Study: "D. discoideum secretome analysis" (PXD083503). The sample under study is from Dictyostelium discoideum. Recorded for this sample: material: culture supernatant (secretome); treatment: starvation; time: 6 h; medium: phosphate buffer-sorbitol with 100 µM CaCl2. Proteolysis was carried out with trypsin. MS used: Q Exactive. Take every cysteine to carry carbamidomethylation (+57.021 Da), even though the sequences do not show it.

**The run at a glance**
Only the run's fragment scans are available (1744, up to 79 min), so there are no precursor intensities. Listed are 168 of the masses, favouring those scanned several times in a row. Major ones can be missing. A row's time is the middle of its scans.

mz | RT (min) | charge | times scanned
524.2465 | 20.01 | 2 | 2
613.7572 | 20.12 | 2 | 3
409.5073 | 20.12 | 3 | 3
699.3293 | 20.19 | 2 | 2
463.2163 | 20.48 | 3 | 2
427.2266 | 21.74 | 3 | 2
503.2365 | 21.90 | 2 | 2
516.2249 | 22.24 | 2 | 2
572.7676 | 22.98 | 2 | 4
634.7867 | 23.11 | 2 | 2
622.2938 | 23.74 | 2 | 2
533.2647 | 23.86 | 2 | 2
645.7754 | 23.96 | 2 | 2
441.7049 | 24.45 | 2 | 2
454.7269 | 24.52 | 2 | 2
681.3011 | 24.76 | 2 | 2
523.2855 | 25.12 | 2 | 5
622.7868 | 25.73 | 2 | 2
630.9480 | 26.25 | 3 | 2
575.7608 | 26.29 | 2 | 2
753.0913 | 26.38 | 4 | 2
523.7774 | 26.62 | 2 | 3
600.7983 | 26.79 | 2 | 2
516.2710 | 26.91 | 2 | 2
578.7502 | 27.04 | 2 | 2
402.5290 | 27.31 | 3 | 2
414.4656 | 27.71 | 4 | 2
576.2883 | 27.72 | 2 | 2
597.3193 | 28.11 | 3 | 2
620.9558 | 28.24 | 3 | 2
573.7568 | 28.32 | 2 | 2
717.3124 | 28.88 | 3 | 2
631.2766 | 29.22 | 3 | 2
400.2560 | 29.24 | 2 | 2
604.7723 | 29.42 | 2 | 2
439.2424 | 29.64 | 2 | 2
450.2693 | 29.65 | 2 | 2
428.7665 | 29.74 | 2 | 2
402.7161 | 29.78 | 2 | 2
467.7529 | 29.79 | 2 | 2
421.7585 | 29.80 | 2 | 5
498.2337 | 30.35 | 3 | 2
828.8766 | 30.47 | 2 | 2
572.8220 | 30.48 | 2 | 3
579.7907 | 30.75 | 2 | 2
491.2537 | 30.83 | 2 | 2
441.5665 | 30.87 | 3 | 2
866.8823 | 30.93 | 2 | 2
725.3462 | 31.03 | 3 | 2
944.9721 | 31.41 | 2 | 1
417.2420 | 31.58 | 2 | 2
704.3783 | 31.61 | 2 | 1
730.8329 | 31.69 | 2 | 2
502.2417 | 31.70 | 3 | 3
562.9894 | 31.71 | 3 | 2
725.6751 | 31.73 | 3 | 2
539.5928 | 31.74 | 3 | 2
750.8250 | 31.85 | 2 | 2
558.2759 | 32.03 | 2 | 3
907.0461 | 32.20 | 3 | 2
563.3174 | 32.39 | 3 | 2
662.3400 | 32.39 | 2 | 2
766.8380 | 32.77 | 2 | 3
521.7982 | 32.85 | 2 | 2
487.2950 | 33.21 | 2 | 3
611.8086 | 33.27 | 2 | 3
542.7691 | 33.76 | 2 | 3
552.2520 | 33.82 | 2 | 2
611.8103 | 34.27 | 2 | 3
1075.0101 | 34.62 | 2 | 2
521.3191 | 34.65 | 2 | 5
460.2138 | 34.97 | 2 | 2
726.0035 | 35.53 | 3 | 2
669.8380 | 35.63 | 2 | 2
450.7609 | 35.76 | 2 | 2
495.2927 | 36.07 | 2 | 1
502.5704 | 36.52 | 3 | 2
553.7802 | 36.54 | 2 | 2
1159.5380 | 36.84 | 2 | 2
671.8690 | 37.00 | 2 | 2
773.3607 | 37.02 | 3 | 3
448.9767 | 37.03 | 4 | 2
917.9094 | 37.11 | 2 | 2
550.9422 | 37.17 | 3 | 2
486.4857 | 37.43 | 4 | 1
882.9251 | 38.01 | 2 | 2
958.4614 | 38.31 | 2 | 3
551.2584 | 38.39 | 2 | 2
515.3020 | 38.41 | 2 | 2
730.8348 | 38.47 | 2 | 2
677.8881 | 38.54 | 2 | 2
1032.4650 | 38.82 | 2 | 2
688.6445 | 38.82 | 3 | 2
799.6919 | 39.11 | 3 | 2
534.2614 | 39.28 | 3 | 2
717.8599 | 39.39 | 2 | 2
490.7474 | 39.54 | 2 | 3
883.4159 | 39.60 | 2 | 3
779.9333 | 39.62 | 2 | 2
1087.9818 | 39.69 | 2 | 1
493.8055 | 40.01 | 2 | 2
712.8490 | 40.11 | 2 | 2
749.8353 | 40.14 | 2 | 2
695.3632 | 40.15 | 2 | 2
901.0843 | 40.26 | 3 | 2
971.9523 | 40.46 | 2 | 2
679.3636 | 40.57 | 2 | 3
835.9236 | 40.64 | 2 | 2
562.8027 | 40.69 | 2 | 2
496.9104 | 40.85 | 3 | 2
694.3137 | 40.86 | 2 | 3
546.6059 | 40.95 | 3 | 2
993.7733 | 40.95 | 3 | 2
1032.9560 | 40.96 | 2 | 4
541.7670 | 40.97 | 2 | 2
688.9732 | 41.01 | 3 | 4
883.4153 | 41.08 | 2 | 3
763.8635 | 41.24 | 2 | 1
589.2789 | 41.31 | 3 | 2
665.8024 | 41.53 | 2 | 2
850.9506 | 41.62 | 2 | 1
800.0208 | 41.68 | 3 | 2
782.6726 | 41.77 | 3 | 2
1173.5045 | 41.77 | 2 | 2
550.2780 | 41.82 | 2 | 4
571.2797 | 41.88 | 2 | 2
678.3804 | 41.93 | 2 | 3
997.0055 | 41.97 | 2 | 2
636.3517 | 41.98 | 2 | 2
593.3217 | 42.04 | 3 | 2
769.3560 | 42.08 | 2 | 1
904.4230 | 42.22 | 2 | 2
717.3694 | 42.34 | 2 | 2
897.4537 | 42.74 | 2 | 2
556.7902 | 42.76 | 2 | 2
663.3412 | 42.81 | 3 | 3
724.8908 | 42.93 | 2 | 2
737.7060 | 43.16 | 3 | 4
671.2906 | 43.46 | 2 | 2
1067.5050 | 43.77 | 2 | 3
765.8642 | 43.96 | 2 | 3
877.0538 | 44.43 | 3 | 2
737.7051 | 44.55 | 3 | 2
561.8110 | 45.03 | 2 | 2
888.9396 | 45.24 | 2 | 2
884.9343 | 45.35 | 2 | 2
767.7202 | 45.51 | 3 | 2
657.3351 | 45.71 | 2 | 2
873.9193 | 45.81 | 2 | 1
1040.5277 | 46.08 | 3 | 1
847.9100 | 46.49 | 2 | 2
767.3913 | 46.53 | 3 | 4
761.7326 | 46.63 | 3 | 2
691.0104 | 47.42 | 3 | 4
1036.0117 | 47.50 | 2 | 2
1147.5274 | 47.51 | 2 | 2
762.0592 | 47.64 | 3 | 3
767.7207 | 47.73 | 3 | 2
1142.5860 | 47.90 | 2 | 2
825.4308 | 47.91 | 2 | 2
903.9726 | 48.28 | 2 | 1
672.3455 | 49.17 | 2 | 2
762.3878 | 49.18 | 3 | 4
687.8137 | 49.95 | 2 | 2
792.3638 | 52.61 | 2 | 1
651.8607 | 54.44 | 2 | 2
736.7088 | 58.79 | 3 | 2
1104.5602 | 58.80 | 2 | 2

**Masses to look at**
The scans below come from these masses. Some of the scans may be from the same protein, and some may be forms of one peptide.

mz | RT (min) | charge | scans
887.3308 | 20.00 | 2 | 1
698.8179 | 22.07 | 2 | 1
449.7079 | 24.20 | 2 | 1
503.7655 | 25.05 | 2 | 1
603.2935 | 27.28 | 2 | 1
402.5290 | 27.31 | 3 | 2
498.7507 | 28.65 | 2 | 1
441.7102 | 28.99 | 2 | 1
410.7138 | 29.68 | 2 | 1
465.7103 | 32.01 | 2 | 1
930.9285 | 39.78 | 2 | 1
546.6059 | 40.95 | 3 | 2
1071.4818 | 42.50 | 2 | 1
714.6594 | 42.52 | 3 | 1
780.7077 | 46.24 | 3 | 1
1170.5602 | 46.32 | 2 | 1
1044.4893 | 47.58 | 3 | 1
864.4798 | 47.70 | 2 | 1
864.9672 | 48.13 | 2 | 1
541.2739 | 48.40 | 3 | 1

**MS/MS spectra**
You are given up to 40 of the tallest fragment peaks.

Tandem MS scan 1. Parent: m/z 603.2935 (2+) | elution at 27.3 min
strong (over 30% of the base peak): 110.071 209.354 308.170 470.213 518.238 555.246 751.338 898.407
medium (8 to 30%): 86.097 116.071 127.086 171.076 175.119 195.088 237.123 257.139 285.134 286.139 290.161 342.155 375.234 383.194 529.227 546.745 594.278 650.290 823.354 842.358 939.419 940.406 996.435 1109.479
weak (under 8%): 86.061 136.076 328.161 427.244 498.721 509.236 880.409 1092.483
Peak identities:
- 175.119: y1
- 375.234: y3
- 650.290: y5
- 751.338: y6
- 898.407: y7
- 518.238: y8^2
- 1092.483: y9
- 546.745: y9^2
- 308.170: b3
- 509.236: y8-18^2
- 290.161: b3-18
- 594.278: precursor-18^2
- 195.088: GH internal
- 257.139: HF-28 internal
- 285.134: HF internal
- 342.155: GHF internal
- 86.097: immonium L/I
- 110.071: immonium H
Ranked matches:
1. IGHFTCDLSR	probable, 90%
From: Beta-hexosaminidase subunit A1 (hexa1, P13723)

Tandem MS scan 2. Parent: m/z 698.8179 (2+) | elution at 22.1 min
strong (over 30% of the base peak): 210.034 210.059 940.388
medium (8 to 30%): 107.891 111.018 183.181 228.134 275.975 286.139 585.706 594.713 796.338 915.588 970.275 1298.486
Peak identities:
- 796.338: y6
- 940.388: y8
- 228.134: b2
Ranked matches:
1. INTQGSPCNYSR	probable, 90%
From: Paramecium surface antigen repeat-containing protein (DDB_G0287491, Q54KB3)

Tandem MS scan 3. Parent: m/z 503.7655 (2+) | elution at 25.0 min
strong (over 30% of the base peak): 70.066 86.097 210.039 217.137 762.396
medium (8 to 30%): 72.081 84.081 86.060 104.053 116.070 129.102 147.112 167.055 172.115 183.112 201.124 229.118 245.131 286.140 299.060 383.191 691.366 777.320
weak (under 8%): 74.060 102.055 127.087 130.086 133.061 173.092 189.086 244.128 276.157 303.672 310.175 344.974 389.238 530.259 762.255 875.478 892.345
Peak identities:
- 147.112: y1
- 276.157: y2
- 389.238: y3
- 691.366: y6
- 762.396: y7
- 875.478: y8
- 245.131: b2
- 129.102: y1-18
- 130.086: y1-17
- 217.137: a2
- 84.081: immonium K-17
- 86.097: immonium L/I
- 102.055: immonium E
- 104.053: immonium M
Ranked matches:
1. MIASSQLEK	secure, 99%
From: Paramecium surface antigen repeat-containing protein (DDB_G0287491, Q54KB3)

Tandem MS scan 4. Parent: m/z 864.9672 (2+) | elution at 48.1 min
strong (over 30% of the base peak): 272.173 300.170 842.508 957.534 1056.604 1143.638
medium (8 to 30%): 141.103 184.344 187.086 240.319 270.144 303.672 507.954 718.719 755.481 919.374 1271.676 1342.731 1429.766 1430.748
Peak identities:
- 272.173: y2
- 755.481: y7
- 842.508: y8
- 957.534: y9
- 1056.604: y10
- 1143.638: y11
- 1342.731: y13
- 1429.766: y14
- 300.170: b2
Ranked matches:
1. LWSAQSVN(deam)SVSLALPR	secure, 99%
From: Beta-hexosaminidase subunit A1 (hexa1, P13723)

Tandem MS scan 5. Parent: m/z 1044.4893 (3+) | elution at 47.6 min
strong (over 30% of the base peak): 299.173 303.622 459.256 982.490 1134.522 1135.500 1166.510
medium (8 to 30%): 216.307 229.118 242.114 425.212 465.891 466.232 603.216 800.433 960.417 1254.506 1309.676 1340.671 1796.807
Peak identities:
- 459.256: y4
- 982.490: y8
- 1309.676: y11
- 1166.510: y19^2
- 299.173: b3
- 800.433: b8
- 1134.522: y19-64^2
- 425.212: b5-18
- 229.118: DL internal
- 242.114: SGP internal
Ranked matches:
1. GIQSGPLFPDYCPM(ox)QDDLVFTM(ox)KPNTK	uncertain, 60%
From: Beta-hexosaminidase subunit A1 (hexa1, P13723), if the peptide is right

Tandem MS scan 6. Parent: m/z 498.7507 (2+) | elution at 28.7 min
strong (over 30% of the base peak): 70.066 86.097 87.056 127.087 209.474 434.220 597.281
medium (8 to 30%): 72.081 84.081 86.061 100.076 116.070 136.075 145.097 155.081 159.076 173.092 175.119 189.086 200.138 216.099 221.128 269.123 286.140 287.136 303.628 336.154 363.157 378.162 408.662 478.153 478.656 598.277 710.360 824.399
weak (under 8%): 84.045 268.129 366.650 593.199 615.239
Peak identities:
- 175.119: y1
- 434.220: y4
- 597.281: y5
- 710.360: y6
- 824.399: y7
- 173.092: b2
- 287.136: b3
- 155.081: b2-18
- 269.123: b3-18
- 145.097: a2
- 86.097: immonium L/I
- 87.056: immonium N
- 136.075: immonium Y
Ranked matches:
1. ATNIYGAMR	secure, 99%
From: Beta-hexosaminidase subunit A1 (hexa1, P13723)

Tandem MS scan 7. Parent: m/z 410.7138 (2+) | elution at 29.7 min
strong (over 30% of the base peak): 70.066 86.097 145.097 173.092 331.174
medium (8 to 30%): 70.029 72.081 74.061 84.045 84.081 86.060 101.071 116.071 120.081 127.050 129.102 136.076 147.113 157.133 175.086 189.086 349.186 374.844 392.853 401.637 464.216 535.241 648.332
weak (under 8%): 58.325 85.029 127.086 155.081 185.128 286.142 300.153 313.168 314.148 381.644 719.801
Peak identities: no assignments
Ranked matches: no reliable match

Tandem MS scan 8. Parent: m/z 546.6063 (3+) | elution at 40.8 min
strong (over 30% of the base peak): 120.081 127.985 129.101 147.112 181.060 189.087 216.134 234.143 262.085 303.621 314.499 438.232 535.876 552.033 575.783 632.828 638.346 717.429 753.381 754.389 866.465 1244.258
Peak identities:
- 147.112: y1
- 234.143: y2
- 438.232: y4
- 638.346: y6
- 753.381: y7
- 866.465: y8
- 575.783: y10^2
- 262.085: b2
- 129.101: y1-18
- 216.134: y2-18
- 120.081: immonium F
Ranked matches:
1. NM(ox)ILHM(ox)IDSLGFSK	secure, 98%
From: Beta-hexosaminidase subunit A1 (hexa1, P13723)

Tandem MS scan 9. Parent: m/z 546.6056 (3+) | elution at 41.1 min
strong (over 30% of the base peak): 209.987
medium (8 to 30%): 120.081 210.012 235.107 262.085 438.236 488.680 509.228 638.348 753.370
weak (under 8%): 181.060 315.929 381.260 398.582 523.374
The same precursor as scan 8 and at about the same time. Recurring here: scan 8's b2, y4, y6 and y7.
Peak identities:
- 438.236: y4
- 638.348: y6
- 753.370: y7
- 262.085: b2
- 120.081: immonium F
Ranked matches:
1. NM(ox)ILHM(ox)IDSLGFSK	probable, 90%
From: Beta-hexosaminidase subunit A1 (hexa1, P13723)

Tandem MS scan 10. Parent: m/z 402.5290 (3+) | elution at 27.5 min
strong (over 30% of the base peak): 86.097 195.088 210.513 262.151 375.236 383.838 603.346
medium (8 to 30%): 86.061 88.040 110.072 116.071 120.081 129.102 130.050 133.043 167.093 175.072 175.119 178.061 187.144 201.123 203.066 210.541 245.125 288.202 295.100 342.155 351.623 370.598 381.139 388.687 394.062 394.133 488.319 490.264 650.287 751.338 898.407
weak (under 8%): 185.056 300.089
Same neutral mass as scan 1, in a different charge state and at about the same time. The peaks in common include that scan's y1, y3, y5, y6 and y7.
Peak identities:
- 175.119: y1
- 262.151: y2
- 375.236: y3
- 490.264: y4
- 650.287: y5
- 751.338: y6
- 898.407: y7
- 245.125: y2-17
- 342.155: GHF internal
- 86.097: immonium L/I
- 88.040: immonium D
- 110.072: immonium H
- 120.081: immonium F
- 133.043: immonium C(cam)
Ranked matches:
1. IGHFTCDLSR	secure, 99%
From: Beta-hexosaminidase subunit A1 (hexa1, P13723)

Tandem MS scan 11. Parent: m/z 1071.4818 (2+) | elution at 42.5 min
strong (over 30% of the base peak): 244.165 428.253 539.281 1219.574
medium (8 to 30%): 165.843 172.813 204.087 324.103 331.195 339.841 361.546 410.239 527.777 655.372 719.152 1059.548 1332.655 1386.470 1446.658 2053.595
Peak identities:
- 244.165: y2
- 331.195: y3
- 428.253: y4
- 655.372: y6
- 1059.548: y9
- 1219.574: y10
- 1332.655: y11
- 410.239: y4-18
- 539.281: y5-17
- 324.103: YC internal
Ranked matches:
1. GLYCSDNICQEFVQPSPK	probable, 90%
From: Paramecium surface antigen repeat-containing protein (DDB_G0287491, Q54KB3)

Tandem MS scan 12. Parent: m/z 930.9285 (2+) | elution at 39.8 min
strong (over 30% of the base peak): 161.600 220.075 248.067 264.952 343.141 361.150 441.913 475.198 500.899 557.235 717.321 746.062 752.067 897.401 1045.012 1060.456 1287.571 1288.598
Peak identities:
- 897.401: y8
- 1060.456: y9
- 1287.571: y11
- 248.067: b2
- 361.150: b3
- 475.198: b4
- 343.141: b3-18
- 557.235: b5-17
- 220.075: a2
Ranked matches:
1. CSLNVNLYSSESCLSK	probable, 90%
From: Paramecium surface antigen repeat-containing protein (DDB_G0287491, Q54KB3)

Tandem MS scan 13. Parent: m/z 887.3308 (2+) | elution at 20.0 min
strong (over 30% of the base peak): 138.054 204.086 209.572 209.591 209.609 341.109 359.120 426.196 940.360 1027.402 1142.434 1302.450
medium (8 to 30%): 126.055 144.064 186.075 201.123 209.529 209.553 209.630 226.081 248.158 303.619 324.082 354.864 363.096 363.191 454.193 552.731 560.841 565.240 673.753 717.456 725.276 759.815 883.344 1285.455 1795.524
Peak identities:
- 248.158: y2
- 363.191: y3
- 565.240: y5
- 725.276: y6
- 883.344: y8
- 940.360: y9
- 1027.402: y10
- 1142.434: y11
- 1302.450: y12
- 359.120: b3
- 1285.455: y12-17
- 226.081: b2-18
- 341.109: b3-18
- 454.193: b4-18
- 363.096: CDS internal
Ranked matches:
1. ENDICDSGGTCSDDTK	secure, 99%
From: Paramecium surface antigen repeat-containing protein (DDB_G0287491, Q54KB3)

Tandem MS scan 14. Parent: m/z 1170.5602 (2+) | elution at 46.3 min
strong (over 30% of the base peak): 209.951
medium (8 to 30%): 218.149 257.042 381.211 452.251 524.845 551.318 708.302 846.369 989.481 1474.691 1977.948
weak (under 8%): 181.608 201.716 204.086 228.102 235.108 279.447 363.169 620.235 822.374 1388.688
Peak identities:
- 218.149: y2
- 381.211: y3
- 452.251: y4
- 551.318: y5
- 1474.691: y13
- 1977.948: y18
- 989.481: y18^2
- 363.169: b4
- 708.302: b14-18^2
Ranked matches:
1. GAFSPSATFSHDDIQEVVAYAK	probable, 90%
From: Beta-hexosaminidase subunit A1 (hexa1, P13723)

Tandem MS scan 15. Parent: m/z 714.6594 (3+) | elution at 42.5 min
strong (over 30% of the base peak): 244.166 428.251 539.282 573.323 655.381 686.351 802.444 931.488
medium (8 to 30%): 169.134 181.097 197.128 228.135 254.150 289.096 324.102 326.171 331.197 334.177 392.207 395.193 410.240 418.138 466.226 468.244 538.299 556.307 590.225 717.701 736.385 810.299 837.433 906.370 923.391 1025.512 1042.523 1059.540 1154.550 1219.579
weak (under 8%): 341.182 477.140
The same neutral mass as scan 11, at another charge and at about the same time. The peaks in common include scan 11's y2, y3, y4, y6, y9 and y10.
Peak identities:
- 244.166: y2
- 331.197: y3
- 428.251: y4
- 556.307: y5
- 655.381: y6
- 802.444: y7
- 931.488: y8
- 1059.540: y9
- 1219.579: y10
- 334.177: b3
- 810.299: b7
- 923.391: b8
- 410.240: y4-18
- 538.299: y5-18
- 539.282: y5-17
- 1042.523: y9-17
- 906.370: b8-17
- 228.135: NI internal
- 289.096: CQ internal
- 324.102: YC internal
- 418.138: CQE internal
- 477.140: CSDN internal
Ranked matches:
1. GLYCSDNICQEFVQPSPK	secure, 99%
From: Paramecium surface antigen repeat-containing protein (DDB_G0287491, Q54KB3)

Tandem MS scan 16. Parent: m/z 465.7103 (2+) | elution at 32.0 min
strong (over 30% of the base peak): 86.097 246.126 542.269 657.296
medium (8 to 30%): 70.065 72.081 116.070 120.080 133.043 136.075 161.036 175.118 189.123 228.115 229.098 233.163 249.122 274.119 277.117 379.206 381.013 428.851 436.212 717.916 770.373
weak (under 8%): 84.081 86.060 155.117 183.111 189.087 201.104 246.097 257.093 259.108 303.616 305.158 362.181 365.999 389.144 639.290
Peak identities:
- 175.118: y1
- 379.206: y3
- 542.269: y4
- 657.296: y5
- 770.373: y6
- 274.119: b2
- 389.144: b3
- 305.158: y2-17
- 362.181: y3-17
- 639.290: y5-18
- 133.043: a1
- 246.126: a2
- 86.097: immonium L/I
- 120.080: immonium F
- 136.075: immonium Y
Ranked matches:
1. CLDYGFR	secure, 99%
From: Paramecium surface antigen repeat-containing protein (DDB_G0287491, Q54KB3)

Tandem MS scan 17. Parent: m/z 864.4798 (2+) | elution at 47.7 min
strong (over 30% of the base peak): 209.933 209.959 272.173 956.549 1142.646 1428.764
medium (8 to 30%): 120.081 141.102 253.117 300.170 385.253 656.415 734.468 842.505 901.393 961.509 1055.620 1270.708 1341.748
Relative to scan 4, the neutral mass is about 0.97 Da lighter. The peaks in common include scan 4's b2, y2 and y8. Shifted by that mass: that scan's y9 to 956.549, y10 to 1055.620, y11 to 1142.646, y13 to 1341.748, y14 to 1428.764.
Peak identities:
- 272.173: y2
- 385.253: y3
- 656.415: y6
- 842.505: y8
- 956.549: y9
- 1055.620: y10
- 1142.646: y11
- 1270.708: y12
- 1341.748: y13
- 1428.764: y14
- 300.170: b2
Ranked matches:
1. LWSAQSVNSVSLALPR	secure, 99%
From: Beta-hexosaminidase subunit A1 (hexa1, P13723)

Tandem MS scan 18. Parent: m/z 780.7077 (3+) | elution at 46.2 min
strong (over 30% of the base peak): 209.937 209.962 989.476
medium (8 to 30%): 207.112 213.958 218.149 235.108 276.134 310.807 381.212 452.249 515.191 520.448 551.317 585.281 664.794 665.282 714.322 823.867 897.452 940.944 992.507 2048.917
Same neutral mass as scan 14, at another charge and at about the same time. Shared peaks include scan 14's y2, y3, y4, y5 and y18^2.
Peak identities:
- 218.149: y2
- 381.212: y3
- 452.249: y4
- 551.317: y5
- 940.944: y17^2
- 989.476: y18^2
- 276.134: b3
Ranked matches:
1. GAFSPSATFSHDDIQEVVAYAK	probable, 90%
From: Beta-hexosaminidase subunit A1 (hexa1, P13723)

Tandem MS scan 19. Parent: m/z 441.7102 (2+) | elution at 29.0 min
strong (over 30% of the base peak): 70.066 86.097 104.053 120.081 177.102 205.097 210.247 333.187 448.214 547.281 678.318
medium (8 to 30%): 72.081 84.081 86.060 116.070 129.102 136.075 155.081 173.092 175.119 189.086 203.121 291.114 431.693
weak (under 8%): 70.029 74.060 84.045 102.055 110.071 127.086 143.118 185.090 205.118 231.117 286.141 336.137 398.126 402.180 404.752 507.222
Peak identities:
- 175.119: y1
- 333.187: y3
- 448.214: y4
- 547.281: y5
- 678.318: y6
- 205.097: b2
- 336.137: b3
- 177.102: a2
- 203.121: MV-28 internal
- 231.117: MV internal
- 72.081: immonium V
- 104.053: immonium M
- 120.081: immonium F
Ranked matches:
1. GFMVDSAR	secure, 99%
From: Beta-hexosaminidase subunit A1 (hexa1, P13723)

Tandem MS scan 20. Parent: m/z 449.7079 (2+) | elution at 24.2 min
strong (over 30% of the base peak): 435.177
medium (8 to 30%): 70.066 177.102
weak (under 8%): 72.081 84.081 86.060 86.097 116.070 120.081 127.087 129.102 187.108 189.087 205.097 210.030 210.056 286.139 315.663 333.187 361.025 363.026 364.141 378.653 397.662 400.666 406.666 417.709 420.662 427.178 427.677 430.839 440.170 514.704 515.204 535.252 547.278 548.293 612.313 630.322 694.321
Compared with scan 19, this peptide measures about 16.00 Da heavier. Shared peaks include scan 19's b2, y3 and y5. Moved by the same mass: scan 19's y6 to 694.321.
Peak identities:
- 333.187: y3
- 547.278: y5
- 694.321: y6
- 205.097: b2
- 630.322: y6-64
- 177.102: a2
- 417.709: precursor-64^2
- 72.081: immonium V
- 120.081: immonium F
Ranked matches:
1. GFM(ox)VDSAR	probable, 90%
From: Beta-hexosaminidase subunit A1 (hexa1, P13723)

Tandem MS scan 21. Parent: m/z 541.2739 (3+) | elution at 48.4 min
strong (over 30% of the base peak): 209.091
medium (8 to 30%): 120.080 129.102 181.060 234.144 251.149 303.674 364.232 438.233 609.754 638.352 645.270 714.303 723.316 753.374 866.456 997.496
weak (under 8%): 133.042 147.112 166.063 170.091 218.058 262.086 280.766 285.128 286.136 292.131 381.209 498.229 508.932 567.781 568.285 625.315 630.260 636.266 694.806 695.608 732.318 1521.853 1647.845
Against scan 9, this peptide measures about 16.00 Da lighter. The peaks in common include scan 9's b2, y4, y6 and y7.
Peak identities:
- 147.112: y1
- 234.144: y2
- 381.209: y3
- 438.233: y4
- 638.352: y6
- 753.374: y7
- 866.456: y8
- 997.496: y9
- 567.781: y10^2
- 262.086: b2
- 625.315: b5
- 129.102: y1-18
- 292.131: GFS internal
- 364.232: ILH internal
- 120.080: immonium F
- 568.285: y10^2 isotope
Ranked matches:
1. NM(ox)ILHMIDSLGFSK	secure, 99%
From: Beta-hexosaminidase subunit A1 (hexa1, P13723)

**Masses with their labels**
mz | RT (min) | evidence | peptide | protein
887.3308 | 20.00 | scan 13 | ENDICDSGGTCSDDTK | Paramecium surface antigen repeat-containing protein (Q54KB3)
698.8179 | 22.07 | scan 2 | INTQGSPCNYSR | Paramecium surface antigen repeat-containing protein (Q54KB3)
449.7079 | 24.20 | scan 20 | GFM(ox)VDSAR | hexa1
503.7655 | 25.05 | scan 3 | MIASSQLEK | Paramecium surface antigen repeat-containing protein (Q54KB3)
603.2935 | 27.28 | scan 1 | IGHFTCDLSR | hexa1
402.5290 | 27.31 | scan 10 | IGHFTCDLSR | hexa1
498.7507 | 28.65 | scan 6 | ATNIYGAMR | hexa1
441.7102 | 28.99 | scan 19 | GFMVDSAR | hexa1
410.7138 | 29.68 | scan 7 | unlabelled | -
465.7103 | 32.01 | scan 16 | CLDYGFR | Paramecium surface antigen repeat-containing protein (Q54KB3)
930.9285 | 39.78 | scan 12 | CSLNVNLYSSESCLSK | Paramecium surface antigen repeat-containing protein (Q54KB3)
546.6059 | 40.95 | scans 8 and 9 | NM(ox)ILHM(ox)IDSLGFSK | hexa1
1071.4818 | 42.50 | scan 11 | GLYCSDNICQEFVQPSPK | Paramecium surface antigen repeat-containing protein (Q54KB3)
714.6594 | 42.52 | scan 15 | GLYCSDNICQEFVQPSPK | Paramecium surface antigen repeat-containing protein (Q54KB3)
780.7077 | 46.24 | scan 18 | GAFSPSATFSHDDIQEVVAYAK | hexa1
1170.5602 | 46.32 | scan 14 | GAFSPSATFSHDDIQEVVAYAK | hexa1
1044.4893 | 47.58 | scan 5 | GIQSGPLFPDYCPM(ox)QDDLVFTM(ox)KPNTK (uncertain) | hexa1, if the peptide is right
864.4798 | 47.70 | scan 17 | LWSAQSVNSVSLALPR | hexa1
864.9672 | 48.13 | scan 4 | LWSAQSVN(deam)SVSLALPR | hexa1
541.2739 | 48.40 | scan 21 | NM(ox)ILHMIDSLGFSK | hexa1

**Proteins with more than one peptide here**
- Scans 1, 4, 6, 8, 9, 10, 14, 17, 18, 19, 20 and 21: 6 peptides of Beta-hexosaminidase subunit A1 (hexa1, P13723). These scans cover residues 116-124, 159-166, 172-185, 212-233 and 467-492 of its 532 residues. Scan 5 may belong here too.
- Scans 2, 3, 11, 12, 13, 15 and 16: 6 peptides of Paramecium surface antigen repeat-containing protein (DDB_G0287491, Q54KB3). These scans cover residues 29-44, 88-94, 153-164, 213-230, 267-275 and 282-297 of its 358 residues.